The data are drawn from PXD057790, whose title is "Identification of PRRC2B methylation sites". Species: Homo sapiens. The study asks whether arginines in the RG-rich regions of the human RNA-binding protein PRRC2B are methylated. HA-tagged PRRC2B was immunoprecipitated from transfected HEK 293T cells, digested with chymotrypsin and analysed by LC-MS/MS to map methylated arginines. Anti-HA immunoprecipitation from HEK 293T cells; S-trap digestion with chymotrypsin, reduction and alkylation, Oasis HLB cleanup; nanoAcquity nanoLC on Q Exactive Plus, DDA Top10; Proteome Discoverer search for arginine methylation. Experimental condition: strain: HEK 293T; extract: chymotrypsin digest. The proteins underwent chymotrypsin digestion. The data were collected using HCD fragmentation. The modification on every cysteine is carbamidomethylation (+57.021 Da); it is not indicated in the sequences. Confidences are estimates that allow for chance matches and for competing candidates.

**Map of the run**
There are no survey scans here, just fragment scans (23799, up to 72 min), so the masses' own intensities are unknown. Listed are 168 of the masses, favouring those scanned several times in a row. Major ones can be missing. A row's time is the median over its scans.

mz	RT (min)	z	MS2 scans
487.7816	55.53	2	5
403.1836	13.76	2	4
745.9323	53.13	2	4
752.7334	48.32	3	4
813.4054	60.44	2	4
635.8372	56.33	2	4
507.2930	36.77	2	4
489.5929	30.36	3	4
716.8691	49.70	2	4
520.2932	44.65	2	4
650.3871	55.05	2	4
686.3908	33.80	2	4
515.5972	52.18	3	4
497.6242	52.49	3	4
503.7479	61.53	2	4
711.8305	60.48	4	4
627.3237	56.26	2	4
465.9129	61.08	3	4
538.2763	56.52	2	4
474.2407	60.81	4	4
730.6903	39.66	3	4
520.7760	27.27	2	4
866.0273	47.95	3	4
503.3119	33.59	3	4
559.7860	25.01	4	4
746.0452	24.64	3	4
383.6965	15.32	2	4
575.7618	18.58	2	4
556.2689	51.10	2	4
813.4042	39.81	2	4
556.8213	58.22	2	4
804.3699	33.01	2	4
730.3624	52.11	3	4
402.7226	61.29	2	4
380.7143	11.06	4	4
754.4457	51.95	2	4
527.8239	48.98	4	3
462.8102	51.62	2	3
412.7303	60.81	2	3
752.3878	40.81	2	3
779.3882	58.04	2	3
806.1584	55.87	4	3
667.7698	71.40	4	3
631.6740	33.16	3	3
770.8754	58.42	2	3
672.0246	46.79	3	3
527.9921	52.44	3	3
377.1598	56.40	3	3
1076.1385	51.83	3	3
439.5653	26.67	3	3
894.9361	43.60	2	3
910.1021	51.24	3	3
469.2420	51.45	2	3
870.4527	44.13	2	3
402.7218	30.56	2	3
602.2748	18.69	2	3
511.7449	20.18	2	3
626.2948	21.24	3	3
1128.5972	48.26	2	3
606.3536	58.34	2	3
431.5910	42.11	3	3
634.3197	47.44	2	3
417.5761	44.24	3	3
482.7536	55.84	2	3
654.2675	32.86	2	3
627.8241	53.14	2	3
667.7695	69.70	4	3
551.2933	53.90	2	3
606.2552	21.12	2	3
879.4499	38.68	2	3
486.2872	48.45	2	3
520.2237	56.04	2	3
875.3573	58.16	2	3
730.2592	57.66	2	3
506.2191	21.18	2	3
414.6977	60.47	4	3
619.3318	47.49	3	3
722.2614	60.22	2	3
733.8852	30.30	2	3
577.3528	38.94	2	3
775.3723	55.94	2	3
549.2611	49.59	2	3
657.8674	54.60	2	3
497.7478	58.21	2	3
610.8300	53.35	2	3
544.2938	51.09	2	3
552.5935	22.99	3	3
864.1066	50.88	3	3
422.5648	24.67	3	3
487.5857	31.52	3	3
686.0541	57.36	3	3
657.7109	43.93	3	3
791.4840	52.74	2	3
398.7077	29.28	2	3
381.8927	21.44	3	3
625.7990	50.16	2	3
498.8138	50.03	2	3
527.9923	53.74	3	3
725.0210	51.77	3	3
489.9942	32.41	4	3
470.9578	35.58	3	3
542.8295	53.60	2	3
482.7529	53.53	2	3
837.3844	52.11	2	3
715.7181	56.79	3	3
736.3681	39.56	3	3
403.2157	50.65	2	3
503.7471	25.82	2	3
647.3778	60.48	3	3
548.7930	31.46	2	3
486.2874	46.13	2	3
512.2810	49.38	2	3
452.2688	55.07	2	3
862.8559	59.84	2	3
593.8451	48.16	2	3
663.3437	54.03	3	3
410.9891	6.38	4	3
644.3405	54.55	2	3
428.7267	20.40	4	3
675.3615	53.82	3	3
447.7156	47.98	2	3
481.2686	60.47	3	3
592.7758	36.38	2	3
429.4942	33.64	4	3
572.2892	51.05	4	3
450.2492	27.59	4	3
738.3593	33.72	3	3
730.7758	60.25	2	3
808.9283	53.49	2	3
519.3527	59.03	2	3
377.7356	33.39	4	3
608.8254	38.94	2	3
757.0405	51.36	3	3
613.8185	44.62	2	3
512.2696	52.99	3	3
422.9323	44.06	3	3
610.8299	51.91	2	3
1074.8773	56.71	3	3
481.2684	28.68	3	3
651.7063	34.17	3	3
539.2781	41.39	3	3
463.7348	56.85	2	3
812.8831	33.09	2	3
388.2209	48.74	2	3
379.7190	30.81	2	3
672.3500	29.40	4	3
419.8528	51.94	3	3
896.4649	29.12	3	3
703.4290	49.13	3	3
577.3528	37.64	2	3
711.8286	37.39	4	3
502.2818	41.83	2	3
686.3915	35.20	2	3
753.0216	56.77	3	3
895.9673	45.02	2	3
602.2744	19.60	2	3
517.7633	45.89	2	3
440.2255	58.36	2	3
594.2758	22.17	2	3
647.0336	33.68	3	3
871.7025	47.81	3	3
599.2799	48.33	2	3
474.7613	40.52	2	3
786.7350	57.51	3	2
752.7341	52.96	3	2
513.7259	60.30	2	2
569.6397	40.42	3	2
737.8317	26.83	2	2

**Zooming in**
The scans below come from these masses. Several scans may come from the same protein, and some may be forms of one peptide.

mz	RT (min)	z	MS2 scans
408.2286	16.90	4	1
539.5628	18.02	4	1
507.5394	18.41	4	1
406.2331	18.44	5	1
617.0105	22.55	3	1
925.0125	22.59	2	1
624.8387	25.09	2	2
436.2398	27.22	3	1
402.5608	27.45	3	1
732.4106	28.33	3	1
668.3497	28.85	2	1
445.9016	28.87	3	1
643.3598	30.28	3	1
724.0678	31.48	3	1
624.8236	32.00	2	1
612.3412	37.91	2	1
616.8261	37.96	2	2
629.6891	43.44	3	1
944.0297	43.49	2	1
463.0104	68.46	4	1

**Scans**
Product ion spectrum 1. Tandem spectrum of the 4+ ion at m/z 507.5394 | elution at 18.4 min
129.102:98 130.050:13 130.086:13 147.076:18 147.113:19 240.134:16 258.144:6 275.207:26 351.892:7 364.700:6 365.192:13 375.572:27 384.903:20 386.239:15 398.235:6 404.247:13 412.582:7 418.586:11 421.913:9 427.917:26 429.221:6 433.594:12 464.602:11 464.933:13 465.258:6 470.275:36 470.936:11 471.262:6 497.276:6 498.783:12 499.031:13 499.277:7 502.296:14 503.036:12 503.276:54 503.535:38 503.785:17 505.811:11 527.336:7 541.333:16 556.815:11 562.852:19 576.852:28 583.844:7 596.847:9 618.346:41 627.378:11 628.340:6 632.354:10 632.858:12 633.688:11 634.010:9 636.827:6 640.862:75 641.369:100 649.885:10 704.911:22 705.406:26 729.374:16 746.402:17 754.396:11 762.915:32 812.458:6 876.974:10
Interpreted peaks: y1 +K = 147.113, y2 +K = 275.207, y3 +E = 404.247, y5 +DV = 618.346, y6 +Q = 746.402, b9++ = 505.811, b10++ +A = 541.333, b11++ +A = 576.852, b11+++ = 384.903, b12++ +E = 641.369, b12+++ = 427.917, b13++ +Q = 705.406, b14++ +D = 762.915, b15++ +V = 812.458, b16++ +E = 876.974, y1-H2O = 129.102, y1-NH3 = 130.086, y3-H2O = 386.239, y6-NH3 = 729.374, y6-H2O++ = 364.700, y6-NH3++ = 365.192, y7-H2O++ = 429.221, b12-NH3++ = 632.858, b14-NH3++ = 754.396, prec-H2O++++ = 503.036, prec-NH3++++ = 503.276, internal-KE-H2O = 240.134, internal-KE = 258.144
Top candidate: GIRAKRAKEAAEQDVEKK (high)
Protein: Large ribosomal subunit protein eL13 (RPL13, P26373)

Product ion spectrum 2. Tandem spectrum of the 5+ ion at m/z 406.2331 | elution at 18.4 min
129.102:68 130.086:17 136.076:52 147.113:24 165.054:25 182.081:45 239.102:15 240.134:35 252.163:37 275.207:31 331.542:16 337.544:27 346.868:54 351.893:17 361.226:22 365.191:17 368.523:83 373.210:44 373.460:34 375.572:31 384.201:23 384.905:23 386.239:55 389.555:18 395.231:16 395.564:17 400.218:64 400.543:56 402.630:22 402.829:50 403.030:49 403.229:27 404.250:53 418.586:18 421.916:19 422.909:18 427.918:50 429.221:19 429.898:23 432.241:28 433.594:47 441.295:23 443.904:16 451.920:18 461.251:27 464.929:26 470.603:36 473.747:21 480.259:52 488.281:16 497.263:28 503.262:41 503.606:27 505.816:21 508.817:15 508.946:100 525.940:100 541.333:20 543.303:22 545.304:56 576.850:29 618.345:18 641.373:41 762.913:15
The same neutral mass as scan 1, in a different charge state and at about the same time. Shared peaks include scan 1's b11+++, b12++, b12+++, b14++, y1, y2, y3 and y5.
Interpreted peaks: y1 +K = 147.113, y2 +K = 275.207, y3 +E = 404.250, y4++ +V = 252.163, y5 +D = 618.345, y8++ +AEQ = 473.747, b8++ = 441.295, b9++ +E = 505.816, b9+++ = 337.544, b10++ +A = 541.333, b10+++ = 361.226, b11++ +A = 576.850, b11+++ = 384.905, b12++ +E = 641.373, b12+++ = 427.918, b13+++ +Q = 470.603, b14++ +D = 762.913, b14+++ = 508.946, y1-H2O = 129.102, y1-NH3 = 130.086, y3-H2O = 386.239, y6-NH3++ = 365.191, y7-H2O++ = 429.221, prec-H2O^5 = 402.630, prec-NH3^5 = 402.829, internal-AKEA = 400.218, prec-NH3^5 isotope = 403.030, prec-NH3^5 2nd isotope = 403.229
Top candidate: GIRAKRAKEAAEQDVEKK (high)
Protein: Large ribosomal subunit protein eL13 (RPL13, P26373)

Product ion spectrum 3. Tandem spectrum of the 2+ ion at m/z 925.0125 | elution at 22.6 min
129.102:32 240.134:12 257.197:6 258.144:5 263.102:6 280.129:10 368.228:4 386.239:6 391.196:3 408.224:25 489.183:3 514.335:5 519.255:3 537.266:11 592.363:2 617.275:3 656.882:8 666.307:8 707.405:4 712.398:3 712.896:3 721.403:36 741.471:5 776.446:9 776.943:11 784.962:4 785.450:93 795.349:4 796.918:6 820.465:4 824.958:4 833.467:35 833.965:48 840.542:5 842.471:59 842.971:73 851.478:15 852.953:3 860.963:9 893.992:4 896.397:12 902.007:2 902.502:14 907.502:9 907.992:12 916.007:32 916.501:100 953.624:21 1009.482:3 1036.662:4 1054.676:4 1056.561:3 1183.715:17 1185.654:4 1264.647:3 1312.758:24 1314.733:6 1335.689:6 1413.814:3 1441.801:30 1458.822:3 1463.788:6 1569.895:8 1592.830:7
Interpreted peaks: y2 +NF = 280.129, y3 +K = 408.224, y4 +E = 537.266, y5 +E = 666.307, y6 +E = 795.349, y7 +T = 896.397, y8 +I = 1009.482, y10 +RV = 1264.647, y11 +A = 1335.689, y12 +K = 1463.788, y13 +E = 1592.830, y13++ = 796.918, y14++ +K = 860.963, b2 +KK = 257.197, b3 +E = 386.239, b4 +K = 514.335, b6 +AR = 741.471, b7 +V = 840.542, b8 +I = 953.624, b9 +T = 1054.676, b10 +E = 1183.715, b10++ = 592.363, b11 +E = 1312.758, b11++ = 656.882, b12 +E = 1441.801, b12++ = 721.403, b13 +K = 1569.895, b13++ = 785.450, b14++ +N = 842.471, y2-NH3 = 263.102, y3-NH3 = 391.196, y4-H2O = 519.255, b3-H2O = 368.228, b9-H2O = 1036.662, b12-H2O++ = 712.398, b12-NH3++ = 712.896, b13-H2O++ = 776.446, b13-NH3++ = 776.943, b14-H2O++ = 833.467, b14-NH3++ = 833.965, prec-H2O++ = 916.007, prec-NH3++ = 916.501, internal-KE-H2O = 240.134, internal-KE = 258.144, internal-TEEE = 489.183, b14++ isotope = 842.971
Top candidate: KKEKARVITEEEKNF (high)
Protein: Large ribosomal subunit protein eL13 (RPL13, P26373)

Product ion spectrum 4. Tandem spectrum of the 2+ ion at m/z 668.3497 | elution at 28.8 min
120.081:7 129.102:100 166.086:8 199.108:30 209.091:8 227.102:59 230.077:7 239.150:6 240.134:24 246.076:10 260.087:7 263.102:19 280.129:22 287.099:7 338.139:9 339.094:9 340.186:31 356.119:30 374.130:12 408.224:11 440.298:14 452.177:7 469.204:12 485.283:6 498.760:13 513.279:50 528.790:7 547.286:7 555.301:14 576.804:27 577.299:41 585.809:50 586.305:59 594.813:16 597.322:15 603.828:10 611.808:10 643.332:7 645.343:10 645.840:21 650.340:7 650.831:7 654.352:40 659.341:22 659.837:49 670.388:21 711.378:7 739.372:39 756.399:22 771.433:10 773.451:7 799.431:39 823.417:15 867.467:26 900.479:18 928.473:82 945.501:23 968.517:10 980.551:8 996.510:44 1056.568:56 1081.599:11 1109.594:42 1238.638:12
Relative to scan 3, this peptide measures about 513.33 Da lighter. Shared peaks include scan 3's y2 and y3. Moved by the same mass: that scan's b8 to 440.298 (b4 here), b10 to 670.388 (b6 here), b11 to 799.431 (b7 here), b12 to 928.473 (b8 here), b13 to 1056.568 (b9 here).
Interpreted peaks: y1 +F = 166.086, y2 +N = 280.129, y3 +K = 408.224, b4 = 440.298, b6 +TE = 670.388, b7 +E = 799.431, b8 +E = 928.473, b9 +K = 1056.568, b9++ = 528.790, b10++ +N = 585.809, y2-NH3 = 263.102, b10-H2O++ = 576.804, b10-NH3++ = 577.299, a7 = 771.433, a8 = 900.479, prec-H2O++ = 659.341, prec-NH3++ = 659.837, Imm-F = 120.081
Top candidate: ARVITEEEKNF (high)
Protein: Large ribosomal subunit protein eL13 (RPL13, P26373)

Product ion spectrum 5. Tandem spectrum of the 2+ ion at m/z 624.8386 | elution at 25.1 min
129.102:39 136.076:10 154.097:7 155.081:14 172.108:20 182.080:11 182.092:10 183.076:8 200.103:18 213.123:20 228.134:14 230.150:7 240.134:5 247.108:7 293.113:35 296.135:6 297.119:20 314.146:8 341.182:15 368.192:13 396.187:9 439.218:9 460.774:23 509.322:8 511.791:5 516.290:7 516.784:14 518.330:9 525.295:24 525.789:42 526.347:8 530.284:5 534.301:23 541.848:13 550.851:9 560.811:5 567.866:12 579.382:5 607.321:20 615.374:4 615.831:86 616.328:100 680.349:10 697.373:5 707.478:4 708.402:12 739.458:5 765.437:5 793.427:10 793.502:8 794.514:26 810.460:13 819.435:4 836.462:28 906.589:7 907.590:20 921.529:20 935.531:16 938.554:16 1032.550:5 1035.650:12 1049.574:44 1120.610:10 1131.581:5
Interpreted peaks: y1 +Y = 182.080, y3 +KE = 439.218, y5 +RL = 708.402, y6 +Q = 836.462, y7 +V = 935.531, y8 +N = 1049.574, y8++ = 525.295, y9 +A = 1120.610, y9++ = 560.811, b2 +QA = 200.103, b3 +N = 314.146, b6 +VQR = 697.373, b7 +L = 810.460, b8 +K = 938.554, b9++ +E = 534.301, y2-H2O = 293.113, y6-NH3 = 819.435, y8-NH3 = 1032.550, y8-H2O++ = 516.290, b2-H2O = 182.092, b2-NH3 = 183.076, b3-H2O = 296.135, b3-NH3 = 297.119, b4-NH3 = 396.187, b6-NH3 = 680.349, b7-NH3 = 793.427, b8-NH3 = 921.529, b8-H2O++ = 460.774, b9-NH3++ = 525.789, a2 = 172.108, prec-H2O++ = 615.831, prec-NH3++ = 616.328, internal-VQ = 228.134, internal-QRLK = 526.347, Imm-Y = 136.076
Top candidate: QANVQRLKEY (high)
Protein: Large ribosomal subunit protein eL13 (RPL13, P26373)

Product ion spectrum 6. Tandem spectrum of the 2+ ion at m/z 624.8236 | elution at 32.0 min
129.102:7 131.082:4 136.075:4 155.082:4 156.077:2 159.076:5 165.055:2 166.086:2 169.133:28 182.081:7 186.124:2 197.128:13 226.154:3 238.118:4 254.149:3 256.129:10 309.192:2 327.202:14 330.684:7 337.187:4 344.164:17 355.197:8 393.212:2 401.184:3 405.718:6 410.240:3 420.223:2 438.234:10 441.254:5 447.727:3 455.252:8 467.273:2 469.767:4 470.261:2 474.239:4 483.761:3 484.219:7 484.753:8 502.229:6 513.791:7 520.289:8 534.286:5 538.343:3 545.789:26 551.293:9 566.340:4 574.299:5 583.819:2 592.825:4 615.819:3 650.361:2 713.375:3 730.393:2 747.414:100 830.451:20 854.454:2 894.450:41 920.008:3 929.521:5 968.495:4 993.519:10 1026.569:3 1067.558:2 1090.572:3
Interpreted peaks: y1 +Y = 182.081, y4 +RNV = 551.293, y5 +V = 650.361, y6 +P = 747.414, y7 +M[Oxidation] = 894.450, y7++ = 447.727, y8 +V = 993.519, y9 +P = 1090.572, y9++ = 545.789, y10++ +G = 574.299, b2 +TG = 159.076, b3 +P = 256.129, b4 +V = 355.197, b5 +M[Oxidation] = 502.229, b8 +PVR = 854.454, b9 +N = 968.495, b9++ = 484.753, b10 +V = 1067.558, b10++ = 534.286, y6-NH3 = 730.393, y7-CH4SO = 830.451, y8-CH4SO = 929.521, y9-CH4SO = 1026.569, y9-CH4SO++ = 513.791, b3-H2O = 238.118, b4-H2O = 337.187, b5-CH4SO = 438.234, b5-H2O = 484.219, a2 = 131.082, a4 = 327.202, a5 = 474.239, prec-CH4SO++ = 592.825, prec-H2O++ = 615.819, internal-GP = 155.082, internal-PV-CO = 169.133, internal-PV = 197.128, internal-GPV = 254.149, internal-PVM[Oxidation] = 344.164, internal-GPVM[Oxidation] = 401.184, internal-PVRN = 467.273, internal-PVRNV = 566.340, Imm-Y = 136.075
Top candidate: TGPVM[Oxidation]PVRNVY (high)
Protein: Large ribosomal subunit protein eL13 (RPL13, P26373)

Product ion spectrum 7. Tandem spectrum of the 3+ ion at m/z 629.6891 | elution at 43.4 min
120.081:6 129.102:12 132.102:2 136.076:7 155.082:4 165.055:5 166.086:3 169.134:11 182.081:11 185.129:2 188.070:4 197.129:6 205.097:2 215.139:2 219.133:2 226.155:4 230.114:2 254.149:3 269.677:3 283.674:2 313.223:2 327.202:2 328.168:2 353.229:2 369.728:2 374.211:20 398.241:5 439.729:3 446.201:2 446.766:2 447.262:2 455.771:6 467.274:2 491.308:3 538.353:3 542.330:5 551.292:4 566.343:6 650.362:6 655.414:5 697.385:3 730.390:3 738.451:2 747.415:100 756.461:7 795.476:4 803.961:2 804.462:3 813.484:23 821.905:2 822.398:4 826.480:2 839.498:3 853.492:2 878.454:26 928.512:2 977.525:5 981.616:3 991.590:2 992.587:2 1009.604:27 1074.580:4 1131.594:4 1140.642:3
Compared with scan 6, the neutral mass is about 638.41 Da heavier. The peaks in common include that scan's y1, y4, y5 and y6. Moved by the same mass, divided by the ion's charge: that scan's b5 to 1140.642 (b11 here), b9++ to 803.961 (b15++ here), b10++ to 853.492 (b16++ here).
Interpreted peaks: y1 +Y = 182.081, y4 +RNV = 551.292, y5 +V = 650.362, y6 +P = 747.415, y6++ = 374.211, y7 +M = 878.454, y7++ = 439.729, y8 +V = 977.525, y9 +P = 1074.580, y10 +G = 1131.594, b3 +KLA = 313.223, b5 +TQ = 542.330, b6 +L = 655.414, b7 +T = 756.461, b8 +G = 813.484, b9++ +P = 455.771, b10 +V = 1009.604, b11 +M = 1140.642, b15++ = 803.961, b16++ +V = 853.492, y6-NH3 = 730.390, b7-H2O = 738.451, b7-H2O++ = 369.728, b8-H2O = 795.476, b8-H2O++ = 398.241, b9-H2O++ = 446.766, b9-NH3++ = 447.262, b10-H2O = 991.590, internal-GP = 155.082, internal-PV-CO = 169.134, internal-LA = 185.129, internal-PV = 197.129, internal-LT = 215.139, internal-TQ = 230.114, internal-GPV = 254.149, internal-PVM = 328.168, internal-PVR = 353.229, internal-PVRN = 467.274, internal-PVRNV = 566.343, Imm-Y = 136.076, b15++ isotope = 804.462, b10-H2O isotope = 992.587
Top candidate: KLATQLTGPVMPVRNVY (high)
Protein: Large ribosomal subunit protein eL13 (RPL13, P26373)

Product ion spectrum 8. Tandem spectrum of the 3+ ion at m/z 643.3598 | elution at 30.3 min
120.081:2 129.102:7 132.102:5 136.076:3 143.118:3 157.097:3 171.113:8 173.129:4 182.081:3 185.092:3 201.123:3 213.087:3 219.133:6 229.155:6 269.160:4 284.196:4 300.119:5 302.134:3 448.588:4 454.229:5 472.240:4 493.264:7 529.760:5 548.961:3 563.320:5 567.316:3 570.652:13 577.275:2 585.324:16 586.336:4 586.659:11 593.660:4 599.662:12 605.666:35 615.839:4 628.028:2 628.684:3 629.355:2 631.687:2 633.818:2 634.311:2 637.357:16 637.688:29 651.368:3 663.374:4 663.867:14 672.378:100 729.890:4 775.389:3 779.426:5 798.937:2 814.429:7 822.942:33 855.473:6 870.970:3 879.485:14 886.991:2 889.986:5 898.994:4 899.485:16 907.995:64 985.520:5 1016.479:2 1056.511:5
Interpreted peaks: y1 +L = 132.102, y2 +S = 219.133, y11++ = 672.378, y12++ +D = 729.890, y13++ +V = 779.426, y14++ +S = 822.942, y14+++ = 548.961, y15++ +I = 879.485, y15+++ = 586.659, y16++ +G = 907.995, y16+++ = 605.666, b2 +IG = 171.113, b3 +I = 284.196, b6 +SVD = 585.324, b15++ = 855.473, b16++ +S = 898.994, y2-H2O = 201.123, y11-H2O++ = 663.374, y11-NH3++ = 663.867, y14-NH3++ = 814.429, y15-NH3++ = 870.970, y16-NH3++ = 899.485, b6-H2O = 567.316, b16-H2O++ = 889.986, a2 = 143.118, prec-H2O+++ = 637.357, prec-NH3+++ = 637.688, internal-DP-CO = 185.092, internal-DP = 213.087, internal-SVD = 302.134
Top candidate: IGISVDPRRRNKSTESL (high)
Protein: Large ribosomal subunit protein eL13 (RPL13, P26373)

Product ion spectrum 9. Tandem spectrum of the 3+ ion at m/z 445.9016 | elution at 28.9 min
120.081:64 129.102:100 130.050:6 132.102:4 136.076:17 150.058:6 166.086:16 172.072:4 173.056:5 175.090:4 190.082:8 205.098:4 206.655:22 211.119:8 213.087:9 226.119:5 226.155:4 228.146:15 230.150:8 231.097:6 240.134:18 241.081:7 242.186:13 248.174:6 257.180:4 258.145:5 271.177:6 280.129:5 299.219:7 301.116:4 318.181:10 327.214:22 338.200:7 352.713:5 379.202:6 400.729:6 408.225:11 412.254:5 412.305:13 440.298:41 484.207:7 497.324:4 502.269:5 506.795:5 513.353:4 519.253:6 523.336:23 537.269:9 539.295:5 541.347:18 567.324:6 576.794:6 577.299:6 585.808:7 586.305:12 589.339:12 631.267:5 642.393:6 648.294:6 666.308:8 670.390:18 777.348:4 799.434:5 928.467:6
Same neutral mass as scan 4, at another charge and at about the same time. The peaks in common include that scan's b4, b6, b7, b8, b10++, y1, y2 and y3.
Interpreted peaks: y1 +F = 166.086, y2 +N = 280.129, y3 +K = 408.225, y4 +E = 537.269, y5 +E = 666.308, b2 +AR = 228.146, b3 +V = 327.214, b4 +I = 440.298, b5 +T = 541.347, b5++ = 271.177, b6 +E = 670.390, b7 +E = 799.434, b8 +E = 928.467, b10++ +KN = 585.808, y4-H2O = 519.253, y5-H2O = 648.294, y6-H2O = 777.348, b2-NH3 = 211.119, b5-H2O = 523.336, b10-NH3++ = 577.299, a3 = 299.219, a4 = 412.305, a5 = 513.353, a6 = 642.393, internal-TE-H2O = 213.087, internal-EK-CO = 230.150, internal-TE = 231.097, internal-EK-H2O = 240.134, internal-EK = 258.145, Imm-F = 120.081
Top candidate: ARVITEEEKNF (high)
Protein: Large ribosomal subunit protein eL13 (RPL13, P26373)

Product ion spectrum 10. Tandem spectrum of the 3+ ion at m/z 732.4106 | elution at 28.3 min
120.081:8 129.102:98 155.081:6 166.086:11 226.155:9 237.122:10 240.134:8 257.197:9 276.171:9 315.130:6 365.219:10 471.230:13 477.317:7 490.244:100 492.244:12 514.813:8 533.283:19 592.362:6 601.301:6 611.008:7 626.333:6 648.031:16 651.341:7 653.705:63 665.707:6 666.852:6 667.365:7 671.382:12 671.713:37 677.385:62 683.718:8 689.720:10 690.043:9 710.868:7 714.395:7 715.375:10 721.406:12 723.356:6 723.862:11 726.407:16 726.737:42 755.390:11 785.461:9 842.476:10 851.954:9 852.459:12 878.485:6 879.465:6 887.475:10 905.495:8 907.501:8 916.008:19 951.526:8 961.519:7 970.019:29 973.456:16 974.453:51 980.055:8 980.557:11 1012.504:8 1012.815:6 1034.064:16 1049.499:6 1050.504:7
Against scan 3, this peptide measures about 346.20 Da heavier. The peaks in common include scan 3's b2, b10++, b12++ and b14++. Shifted by that mass, divided by the ion's charge: that scan's y2 to 626.333 (y5 here), y5 to 1012.504 (y8 here), y13++ to 970.019 (y16++ here), y14++ to 1034.064 (y17++ here).
Interpreted peaks: y1 +F = 166.086, y2 +A = 237.122, y3 +K = 365.219, y5 +NF = 626.333, y8 +EEK = 1012.504, y15++ = 905.495, y16++ +E = 970.019, y17++ +K = 1034.064, b2 +KK = 257.197, b2++ = 129.102, b8++ = 477.317, b10++ +TE = 592.362, b12++ +EE = 721.406, b14++ +KN = 842.476, b15++ +F = 916.008, b16++ +K = 980.055, b15-NH3++ = 907.501, prec-H2O+++ = 726.407, prec-NH3+++ = 726.737, Imm-F = 120.081, b16++ isotope = 980.557
Top candidate: KKEKARVITEEEKNFKAF (high)
Protein: Large ribosomal subunit protein eL13 (RPL13, P26373)

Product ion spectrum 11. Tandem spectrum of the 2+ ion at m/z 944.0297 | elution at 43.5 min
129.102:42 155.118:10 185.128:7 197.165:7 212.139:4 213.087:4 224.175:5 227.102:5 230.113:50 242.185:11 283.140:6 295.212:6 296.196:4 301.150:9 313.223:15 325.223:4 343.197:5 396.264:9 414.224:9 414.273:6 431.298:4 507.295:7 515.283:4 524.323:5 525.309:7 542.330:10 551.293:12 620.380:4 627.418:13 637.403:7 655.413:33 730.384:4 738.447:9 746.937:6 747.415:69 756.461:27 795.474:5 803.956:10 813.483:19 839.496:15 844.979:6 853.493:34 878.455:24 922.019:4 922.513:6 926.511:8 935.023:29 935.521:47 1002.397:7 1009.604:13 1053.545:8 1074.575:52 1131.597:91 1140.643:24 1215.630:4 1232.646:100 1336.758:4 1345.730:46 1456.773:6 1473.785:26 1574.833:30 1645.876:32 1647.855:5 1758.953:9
Same neutral mass as scan 7, in a different charge state and at about the same time. Shared peaks include scan 7's b11, b15++, b16++, y4, y6, y7, y9 and y10.
Interpreted peaks: y4 = 551.293, y6 +PV = 747.415, y7 +M = 878.455, y9 +PV = 1074.575, y10 +G = 1131.597, y11 +T = 1232.646, y12 +L = 1345.730, y13 +Q = 1473.785, y14 +T = 1574.833, y15 +A = 1645.876, y16 +L = 1758.953, b2 +KL = 242.185, b3 +A = 313.223, b4 +T = 414.273, b5 +Q = 542.330, b6 +L = 655.413, b7 +T = 756.461, b8 +G = 813.483, b10 +PV = 1009.604, b11 +M = 1140.643, b13 +PV = 1336.758, b14++ +R = 746.937, b15++ +N = 803.956, b16++ +V = 853.493, y6-NH3 = 730.384, y13-NH3 = 1456.773, b2-H2O = 224.175, b3-H2O = 295.212, b3-NH3 = 296.196, b4-H2O = 396.264, b5-H2O = 524.323, b6-H2O = 637.403, b7-H2O = 738.447, b8-H2O = 795.474, b16-NH3++ = 844.979, a6 = 627.418, prec-H2O++ = 935.023, prec-NH3++ = 935.521, internal-LA = 185.128, internal-TQ = 230.113, internal-ATQ-H2O = 283.140, internal-ATQ = 301.150, internal-TQL = 343.197
Top candidate: KLATQLTGPVMPVRNVY (high)
Protein: Large ribosomal subunit protein eL13 (RPL13, P26373)

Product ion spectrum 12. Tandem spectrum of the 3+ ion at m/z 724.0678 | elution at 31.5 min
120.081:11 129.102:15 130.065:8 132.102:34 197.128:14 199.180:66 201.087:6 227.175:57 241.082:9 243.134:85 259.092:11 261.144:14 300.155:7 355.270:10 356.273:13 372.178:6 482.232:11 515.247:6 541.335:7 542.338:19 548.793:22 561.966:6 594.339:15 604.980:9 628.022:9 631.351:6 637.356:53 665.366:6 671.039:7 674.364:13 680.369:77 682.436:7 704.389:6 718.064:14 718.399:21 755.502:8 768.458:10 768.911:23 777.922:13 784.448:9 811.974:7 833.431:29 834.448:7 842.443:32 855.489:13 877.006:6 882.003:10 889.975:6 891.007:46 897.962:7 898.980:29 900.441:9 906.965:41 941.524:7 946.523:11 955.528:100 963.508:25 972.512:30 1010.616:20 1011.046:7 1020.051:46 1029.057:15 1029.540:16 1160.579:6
Interpreted peaks: y1 +L = 132.102, y2 +E = 261.144, y11 = 1160.579, y17++ = 898.980, y18++ +F = 972.512, y19++ +L = 1029.057, b2 +IL = 227.175, b9 = 1010.616, b12++ +PKK = 682.436, b14++ +GD = 768.458, b15++ +S = 811.974, b16++ +S = 855.489, b17++ +A = 891.007, b18++ +E = 955.528, b19++ +E = 1020.051, y2-H2O = 243.134, y3-H2O = 372.178, y17-H2O++ = 889.975, y18-H2O++ = 963.508, b17-H2O++ = 882.003, b18-H2O++ = 946.523, b19-H2O++ = 1011.046, a2 = 199.180, prec-H2O+++ = 718.064, internal-AE = 201.087, internal-EE-H2O = 241.082, internal-EE = 259.092, Imm-F = 120.081, prec-H2O+++ isotope = 718.399
Top candidate: ILFPRKPSAPKKGDSSAEEL (high)
Protein: Large ribosomal subunit protein eL13 (RPL13, P26373)

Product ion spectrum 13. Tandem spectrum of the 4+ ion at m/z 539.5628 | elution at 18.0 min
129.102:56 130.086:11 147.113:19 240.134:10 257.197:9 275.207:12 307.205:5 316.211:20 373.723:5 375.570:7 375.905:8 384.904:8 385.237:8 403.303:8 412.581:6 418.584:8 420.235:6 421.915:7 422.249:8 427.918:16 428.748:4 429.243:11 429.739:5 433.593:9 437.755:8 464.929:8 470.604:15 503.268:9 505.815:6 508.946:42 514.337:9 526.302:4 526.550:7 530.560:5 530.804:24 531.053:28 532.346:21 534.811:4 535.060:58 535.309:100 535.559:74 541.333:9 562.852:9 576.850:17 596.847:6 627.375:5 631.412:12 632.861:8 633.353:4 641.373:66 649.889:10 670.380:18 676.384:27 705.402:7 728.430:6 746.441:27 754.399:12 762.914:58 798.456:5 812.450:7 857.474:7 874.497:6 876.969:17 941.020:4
Relative to scan 2, this peptide measures about 128.09 Da heavier. Shared peaks include that scan's b11+++, b12++, b12+++, b13+++, b14++, b14+++, y1 and y2. Moved by the same mass, divided by the ion's charge: that scan's y3 to 532.346 (y4 here), y4++ to 316.211 (y5++ here), y5 to 746.441 (y6 here).
Interpreted peaks: y1 +K = 147.113, y2 +K = 275.207, y3 +K = 403.303, y4 +E = 532.346, y5 +V = 631.412, y5++ = 316.211, y6 +D = 746.441, y6++ = 373.723, y7 +Q = 874.497, y7++ = 437.755, b9++ = 505.815, b10++ +A = 541.333, b11++ +A = 576.850, b11+++ = 384.904, b12++ +E = 641.373, b12+++ = 427.918, b13++ +Q = 705.402, b13+++ = 470.604, b14++ +D = 762.914, b14+++ = 508.946, b15++ +V = 812.450, b16++ +E = 876.969, b17++ +K = 941.020, b18+++ +K = 670.380, y1-H2O = 129.102, y1-NH3 = 130.086, y2-H2O = 257.197, y4-H2O = 514.337, y5-H2O++ = 307.205, y6-H2O = 728.430, y7-NH3 = 857.474, y7-H2O++ = 428.748, y7-NH3++ = 429.243, b12-NH3++ = 632.861, b14-NH3++ = 754.399, prec-H2O++++ = 535.060, prec-NH3++++ = 535.309, b11+++ isotope = 385.237, prec-NH3++++ isotope = 535.559
Top candidate: GIRAKRAKEAAEQDVEKKK (high)
Protein: Large ribosomal subunit protein eL13 (RPL13, P26373)

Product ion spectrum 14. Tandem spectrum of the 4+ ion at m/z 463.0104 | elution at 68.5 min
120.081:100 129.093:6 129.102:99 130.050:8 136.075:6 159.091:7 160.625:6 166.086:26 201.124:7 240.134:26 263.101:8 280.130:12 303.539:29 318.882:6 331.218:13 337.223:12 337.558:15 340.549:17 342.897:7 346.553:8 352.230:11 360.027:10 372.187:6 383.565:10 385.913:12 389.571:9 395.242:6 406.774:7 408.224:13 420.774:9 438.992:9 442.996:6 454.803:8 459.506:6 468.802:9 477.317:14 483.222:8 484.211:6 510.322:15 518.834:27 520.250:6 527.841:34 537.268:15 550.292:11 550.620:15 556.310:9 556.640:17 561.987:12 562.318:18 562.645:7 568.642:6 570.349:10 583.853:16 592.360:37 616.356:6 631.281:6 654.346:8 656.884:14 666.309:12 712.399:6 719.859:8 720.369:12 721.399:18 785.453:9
Same neutral mass as scan 3, at another charge, but 46 min later. Shared peaks include that scan's b10++, b11++, b12++, b13++, y2, y3, y4 and y5.
Interpreted peaks: y1 +F = 166.086, y2 +N = 280.130, y3 +K = 408.224, y4 +E = 537.268, y5 +E = 666.309, b2++ +KK = 129.102, b7++ = 420.774, b8++ +I = 477.317, b9++ +T = 527.841, b9+++ = 352.230, b10++ +E = 592.360, b10+++ = 395.242, b11++ +E = 656.884, b12++ +E = 721.399, b13++ +K = 785.453, b14+++ +N = 561.987, y2-NH3 = 263.101, b8-NH3++ = 468.802, b9-H2O++ = 518.834, b10-NH3++ = 583.853, b12-H2O++ = 712.399, internal-EKN = 372.187, Imm-F = 120.081, b14+++ isotope = 562.318
Top candidate: KKEKARVITEEEKNF (high)
Protein: Large ribosomal subunit protein eL13 (RPL13, P26373)

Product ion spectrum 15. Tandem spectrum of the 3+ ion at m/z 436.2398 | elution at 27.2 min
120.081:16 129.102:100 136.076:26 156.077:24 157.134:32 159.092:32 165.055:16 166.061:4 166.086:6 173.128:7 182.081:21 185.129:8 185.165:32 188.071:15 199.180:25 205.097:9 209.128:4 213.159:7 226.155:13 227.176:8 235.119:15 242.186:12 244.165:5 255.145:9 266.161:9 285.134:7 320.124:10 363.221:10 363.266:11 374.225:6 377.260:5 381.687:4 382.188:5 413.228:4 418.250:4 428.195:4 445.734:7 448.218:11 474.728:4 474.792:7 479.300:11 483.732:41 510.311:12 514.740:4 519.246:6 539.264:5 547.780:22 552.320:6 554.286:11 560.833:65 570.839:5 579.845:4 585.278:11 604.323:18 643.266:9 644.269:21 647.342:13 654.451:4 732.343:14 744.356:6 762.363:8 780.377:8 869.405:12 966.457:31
Interpreted peaks: y1 +W = 205.097, y2 +D = 320.124, y3 +K = 448.218, y4 +H = 585.278, y5 +F = 732.343, y6 +H = 869.405, y7 +P = 966.457, y7++ = 483.732, y8++ +K = 547.780, y9++ +L = 604.323, b2 +VL = 213.159, y7-H2O++ = 474.728, y8-NH3++ = 539.264, a2 = 185.165, internal-PHF = 382.188, internal-FHK = 413.228, internal-PHFH = 519.246, internal-PHFHK = 647.342, internal-PHFHKD = 762.363, Imm-F = 120.081, Imm-W = 159.092
Top candidate: VLKPHFHKDW (high)
Protein: Large ribosomal subunit protein eL13 (RPL13, P26373)

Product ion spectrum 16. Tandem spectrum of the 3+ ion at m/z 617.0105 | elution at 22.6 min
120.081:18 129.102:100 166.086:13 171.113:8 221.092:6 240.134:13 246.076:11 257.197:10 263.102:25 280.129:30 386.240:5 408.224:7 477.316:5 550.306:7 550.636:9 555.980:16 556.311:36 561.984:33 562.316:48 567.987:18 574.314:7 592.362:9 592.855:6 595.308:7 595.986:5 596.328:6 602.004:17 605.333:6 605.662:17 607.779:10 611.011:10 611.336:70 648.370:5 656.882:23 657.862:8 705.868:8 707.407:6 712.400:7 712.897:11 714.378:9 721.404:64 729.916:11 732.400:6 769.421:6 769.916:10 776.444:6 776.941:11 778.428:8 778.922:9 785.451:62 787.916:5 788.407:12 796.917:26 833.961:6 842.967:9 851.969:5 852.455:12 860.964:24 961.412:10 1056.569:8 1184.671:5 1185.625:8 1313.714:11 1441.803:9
Same neutral mass as scan 3, at another charge and at about the same time. The peaks in common include that scan's b11++, b12, b12++, b13++, y2, y3, y13++ and y14++.
Interpreted peaks: y1 +F = 166.086, y2 +N = 280.129, y3 +K = 408.224, y12++ = 732.400, y13++ +E = 796.917, y14++ +K = 860.964, y14+++ = 574.314, b2 +KK = 257.197, b2++ = 129.102, b3 +E = 386.240, b8++ = 477.316, b10++ +TE = 592.362, b11++ +E = 656.882, b12 +E = 1441.803, b12++ = 721.404, b13++ +K = 785.451, y2-NH3 = 263.102, y13-H2O++ = 787.916, y13-NH3++ = 788.407, y14-NH3++ = 852.455, b11-NH3++ = 648.370, b12-H2O++ = 712.400, b12-NH3++ = 712.897, b13-H2O++ = 776.444, b13-NH3++ = 776.941, b14-NH3++ = 833.961, prec-H2O+++ = 611.011, prec-NH3+++ = 611.336, Imm-F = 120.081
Top candidate: KKEKARVITEEEKNF (high)
Protein: Large ribosomal subunit protein eL13 (RPL13, P26373)

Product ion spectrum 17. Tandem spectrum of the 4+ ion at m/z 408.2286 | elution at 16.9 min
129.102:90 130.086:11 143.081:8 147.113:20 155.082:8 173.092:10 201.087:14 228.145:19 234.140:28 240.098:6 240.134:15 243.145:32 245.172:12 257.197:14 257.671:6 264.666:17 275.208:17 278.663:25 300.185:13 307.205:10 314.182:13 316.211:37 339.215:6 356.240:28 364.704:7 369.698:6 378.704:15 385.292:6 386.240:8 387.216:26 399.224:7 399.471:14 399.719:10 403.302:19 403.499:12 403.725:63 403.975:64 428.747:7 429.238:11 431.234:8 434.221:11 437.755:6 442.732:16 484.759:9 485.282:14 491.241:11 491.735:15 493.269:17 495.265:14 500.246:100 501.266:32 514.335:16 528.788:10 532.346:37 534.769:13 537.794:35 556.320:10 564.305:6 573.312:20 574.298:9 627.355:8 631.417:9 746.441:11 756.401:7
Compared with scan 13, the neutral mass is about 525.34 Da lighter. Shared peaks include that scan's y1, y2, y3, y4, y5, y5++, y6 and y7++. Moved by the same mass, divided by the ion's charge: that scan's b9++ to 243.145 (b4++ here), b10++ to 278.663 (b5++ here), b11++ to 314.182 (b6++ here), b12++ to 378.704 (b7++ here), b13++ to 442.732 (b8++ here).
Interpreted peaks: y1 +K = 147.113, y2 +K = 275.208, y3 +K = 403.302, y4 +E = 532.346, y5 +V = 631.417, y5++ = 316.211, y6 +D = 746.441, y7++ +Q = 437.755, y9++ +AE = 537.794, y10++ +A = 573.312, b2 +RA = 228.145, b3 +K = 356.240, b4 +E = 485.282, b4++ = 243.145, b5 +A = 556.320, b5++ = 278.663, b6 +A = 627.355, b6++ = 314.182, b7 +E = 756.401, b7++ = 378.704, b8++ +Q = 442.732, b9++ +D = 500.246, b13+++ = 495.265, y1-H2O = 129.102, y1-NH3 = 130.086, y2-H2O = 257.197, y3-H2O = 385.292, y4-H2O = 514.335, y4-H2O++ = 257.671, y5-H2O++ = 307.205, y7-H2O++ = 428.747, y7-NH3++ = 429.238, y8-H2O++ = 493.269, y9-H2O++ = 528.788, y10-H2O++ = 564.305, b3-NH3 = 339.215, b4-H2O++ = 234.140, b7-H2O++ = 369.698, b8-NH3++ = 434.221, b9-H2O++ = 491.241, b9-NH3++ = 491.735, prec-H2O++++ = 403.725, prec-NH3++++ = 403.975, internal-AA = 143.081, internal-EA-CO = 173.092, internal-EA = 201.087, internal-EKK = 386.240
Top candidate: RAKEAAEQDVEKKK (high)
Protein: Large ribosomal subunit protein eL13 (RPL13, P26373)

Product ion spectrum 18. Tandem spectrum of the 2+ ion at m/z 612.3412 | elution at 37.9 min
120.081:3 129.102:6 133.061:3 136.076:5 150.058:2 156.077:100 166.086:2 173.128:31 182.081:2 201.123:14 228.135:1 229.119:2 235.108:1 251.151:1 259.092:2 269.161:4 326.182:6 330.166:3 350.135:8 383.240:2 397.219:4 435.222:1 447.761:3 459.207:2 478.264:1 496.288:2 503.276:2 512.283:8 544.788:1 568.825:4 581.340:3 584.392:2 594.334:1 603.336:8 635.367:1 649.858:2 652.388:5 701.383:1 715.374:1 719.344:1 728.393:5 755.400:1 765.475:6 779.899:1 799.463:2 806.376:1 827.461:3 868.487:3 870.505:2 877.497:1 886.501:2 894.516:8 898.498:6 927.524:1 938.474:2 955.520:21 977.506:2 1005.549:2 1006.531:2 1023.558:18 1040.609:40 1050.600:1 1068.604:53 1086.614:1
Interpreted peaks: y1 +H = 156.077, y2 +I = 269.161, y3 +G = 326.182, y4 +A = 397.219, y5 +V = 496.288, y6 +R = 652.388, y7 +L = 765.475, y7++ = 383.240, y8 +E = 894.516, y8++ = 447.761, y9 +E = 1023.558, y9++ = 512.283, y10++ +L = 568.825, b2 +SL = 201.123, b3 +E = 330.166, b4 +E = 459.207, b6 +LR = 728.393, b7 +V = 827.461, b8 +A = 898.498, b9 +G = 955.520, b9++ = 478.264, b10 +I = 1068.604, y2-H2O = 251.151, y6-NH3 = 635.367, y8-NH3 = 877.497, y9-H2O = 1005.549, y9-NH3 = 1006.531, y9-H2O++ = 503.276, b10-H2O = 1050.600, a2 = 173.128, a7 = 799.463, a8 = 870.505, a9 = 927.524, a10 = 1040.609, prec-H2O++ = 603.336, internal-VAG = 228.135, internal-EE = 259.092
Top candidate: SLEELRVAGIH (high)
Protein: Large ribosomal subunit protein eL13 (RPL13, P26373)

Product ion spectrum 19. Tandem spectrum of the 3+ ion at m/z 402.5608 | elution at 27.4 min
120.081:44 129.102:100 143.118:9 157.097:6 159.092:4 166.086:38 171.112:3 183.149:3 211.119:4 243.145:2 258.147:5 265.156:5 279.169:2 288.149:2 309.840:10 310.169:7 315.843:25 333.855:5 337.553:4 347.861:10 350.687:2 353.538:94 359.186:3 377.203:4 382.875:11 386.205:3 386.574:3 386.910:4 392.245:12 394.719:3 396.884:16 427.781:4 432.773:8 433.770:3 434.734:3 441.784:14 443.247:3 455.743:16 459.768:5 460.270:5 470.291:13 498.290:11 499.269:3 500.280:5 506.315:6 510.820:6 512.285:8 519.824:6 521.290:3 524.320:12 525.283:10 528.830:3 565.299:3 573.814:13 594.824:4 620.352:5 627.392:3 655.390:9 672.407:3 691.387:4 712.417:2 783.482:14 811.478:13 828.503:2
Interpreted peaks: y1 +F = 166.086, y2 +L = 279.169, y5 +NAR = 620.352, y6 +A = 691.387, y8++ +AR = 459.768, y9++ +M = 525.283, b2 +RM = 288.149, b3 +A = 359.186, b4++ +R = 258.147, b6++ +AN = 350.687, b7++ +A = 386.205, b7-H2O++ = 377.203, b8-NH3++ = 455.743, b9-NH3++ = 512.285, prec-NH3+++ = 396.884, Imm-F = 120.081, y8++ isotope = 460.270
Top candidate: RMARANARLF (high)
Protein: Large ribosomal subunit protein eL13 (RPL13, P26373)

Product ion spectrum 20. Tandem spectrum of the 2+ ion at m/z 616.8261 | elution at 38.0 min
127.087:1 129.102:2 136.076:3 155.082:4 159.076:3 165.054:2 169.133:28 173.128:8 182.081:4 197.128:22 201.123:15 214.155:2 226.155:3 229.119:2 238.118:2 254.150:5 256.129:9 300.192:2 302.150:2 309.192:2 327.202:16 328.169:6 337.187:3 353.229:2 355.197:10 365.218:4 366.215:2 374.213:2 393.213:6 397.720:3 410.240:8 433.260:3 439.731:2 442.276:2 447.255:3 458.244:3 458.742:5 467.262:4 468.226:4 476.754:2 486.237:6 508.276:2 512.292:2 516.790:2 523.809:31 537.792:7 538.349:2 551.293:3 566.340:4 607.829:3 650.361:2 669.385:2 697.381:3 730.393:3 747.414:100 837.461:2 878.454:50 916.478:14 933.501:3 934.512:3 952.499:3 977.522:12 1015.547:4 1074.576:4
Against scan 6, the neutral mass is about 16.00 Da lighter. Recurring here: scan 6's b2, b3, b4, y1, y4, y5 and y6. Shifted by that mass, divided by the ion's charge: that scan's b5 to 486.237, b9 to 952.499, b9++ to 476.754, y7 to 878.454, y7++ to 439.731.
Interpreted peaks: y1 +Y = 182.081, y4 +RNV = 551.293, y5 +V = 650.361, y6 +P = 747.414, y6++ = 374.213, y7 +M = 878.454, y7++ = 439.731, y8 +V = 977.522, y9 +P = 1074.576, y9++ = 537.792, b2 +TG = 159.076, b3 +P = 256.129, b4 +V = 355.197, b5 +M = 486.237, b9 = 952.499, b9++ = 476.754, y6-NH3 = 730.393, b3-H2O = 238.118, b4-H2O = 337.187, b5-H2O = 468.226, a4 = 327.202, a5 = 458.244, internal-GP-CO = 127.087, internal-GP = 155.082, internal-PV-CO = 169.133, internal-PV = 197.128, internal-GPV = 254.150, internal-PVM = 328.169, internal-PVR = 353.229, internal-PVRNV = 566.340, Imm-Y = 136.076
Top candidate: TGPVMPVRNVY (high)
Protein: Large ribosomal subunit protein eL13 (RPL13, P26373)

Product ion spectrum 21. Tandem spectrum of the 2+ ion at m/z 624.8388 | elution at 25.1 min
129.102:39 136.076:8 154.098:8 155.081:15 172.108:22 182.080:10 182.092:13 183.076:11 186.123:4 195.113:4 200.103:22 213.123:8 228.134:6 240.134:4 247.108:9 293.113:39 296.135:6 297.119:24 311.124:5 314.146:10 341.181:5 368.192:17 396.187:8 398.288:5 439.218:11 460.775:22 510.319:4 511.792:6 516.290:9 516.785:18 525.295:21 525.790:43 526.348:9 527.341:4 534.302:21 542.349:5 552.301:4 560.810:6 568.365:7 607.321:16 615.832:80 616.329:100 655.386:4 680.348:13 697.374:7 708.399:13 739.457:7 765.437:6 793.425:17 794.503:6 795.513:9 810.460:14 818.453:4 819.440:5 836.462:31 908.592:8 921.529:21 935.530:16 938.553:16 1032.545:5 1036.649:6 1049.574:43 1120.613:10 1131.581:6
The same precursor as scan 5 and at about the same time. Shared peaks include scan 5's y3, y5, y6, y7, y8, y8++, y9 and y9++.
Interpreted peaks: y1 +Y = 182.080, y2 +E = 311.124, y3 +K = 439.218, y4 +L = 552.301, y5 +R = 708.399, y6 +Q = 836.462, y7 +V = 935.530, y8 +N = 1049.574, y8++ = 525.295, y9 +A = 1120.613, y9++ = 560.810, b2 +QA = 200.103, b3 +N = 314.146, b6 +VQR = 697.374, b7 +L = 810.460, b8 +K = 938.553, b9++ +E = 534.302, y2-H2O = 293.113, y6-H2O = 818.453, y6-NH3 = 819.440, y8-NH3 = 1032.545, y8-H2O++ = 516.290, b2-H2O = 182.092, b2-NH3 = 183.076, b3-H2O = 296.135, b3-NH3 = 297.119, b4-NH3 = 396.187, b6-NH3 = 680.348, b7-NH3 = 793.425, b8-NH3 = 921.529, b8-H2O++ = 460.775, b9-NH3++ = 525.790, a2 = 172.108, prec-H2O++ = 615.832, prec-NH3++ = 616.329, internal-VQ = 228.134, internal-RLK = 398.288, internal-QRLK = 526.348, Imm-Y = 136.076
Top candidate: QANVQRLKEY (high)
Protein: Large ribosomal subunit protein eL13 (RPL13, P26373)

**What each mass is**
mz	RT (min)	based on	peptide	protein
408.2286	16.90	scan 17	RAKEAAEQDVEKKK	RPL13
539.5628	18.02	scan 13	GIRAKRAKEAAEQDVEKKK	RPL13
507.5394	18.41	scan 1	GIRAKRAKEAAEQDVEKK	RPL13
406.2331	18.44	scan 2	GIRAKRAKEAAEQDVEKK	RPL13
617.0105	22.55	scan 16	KKEKARVITEEEKNF	RPL13
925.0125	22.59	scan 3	KKEKARVITEEEKNF	RPL13
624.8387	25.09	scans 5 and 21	QANVQRLKEY	RPL13
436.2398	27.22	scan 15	VLKPHFHKDW	RPL13
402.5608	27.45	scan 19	RMARANARLF	RPL13
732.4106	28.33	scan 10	KKEKARVITEEEKNFKAF	RPL13
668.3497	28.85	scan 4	ARVITEEEKNF	RPL13
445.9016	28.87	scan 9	ARVITEEEKNF	RPL13
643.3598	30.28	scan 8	IGISVDPRRRNKSTESL	RPL13
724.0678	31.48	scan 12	ILFPRKPSAPKKGDSSAEEL	RPL13
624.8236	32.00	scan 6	TGPVM[Oxidation]PVRNVY	RPL13
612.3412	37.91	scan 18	SLEELRVAGIH	RPL13
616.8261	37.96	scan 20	TGPVMPVRNVY	RPL13
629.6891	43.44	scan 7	KLATQLTGPVMPVRNVY	RPL13
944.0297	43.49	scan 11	KLATQLTGPVMPVRNVY	RPL13
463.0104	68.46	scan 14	KKEKARVITEEEKNF	RPL13

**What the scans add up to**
- Scans 1, 2, 3, 4, 5, 6, 7, 8, 9, 10, 11, 12, 13, 14, 15, 16, 17, 18, 19, 20 and 21: 14 peptides of Large ribosomal subunit protein eL13 (RPL13, P26373). These scans cover residues 9-18, 77-87, 94-120, 125-179 and 183-211 of its 211 residues.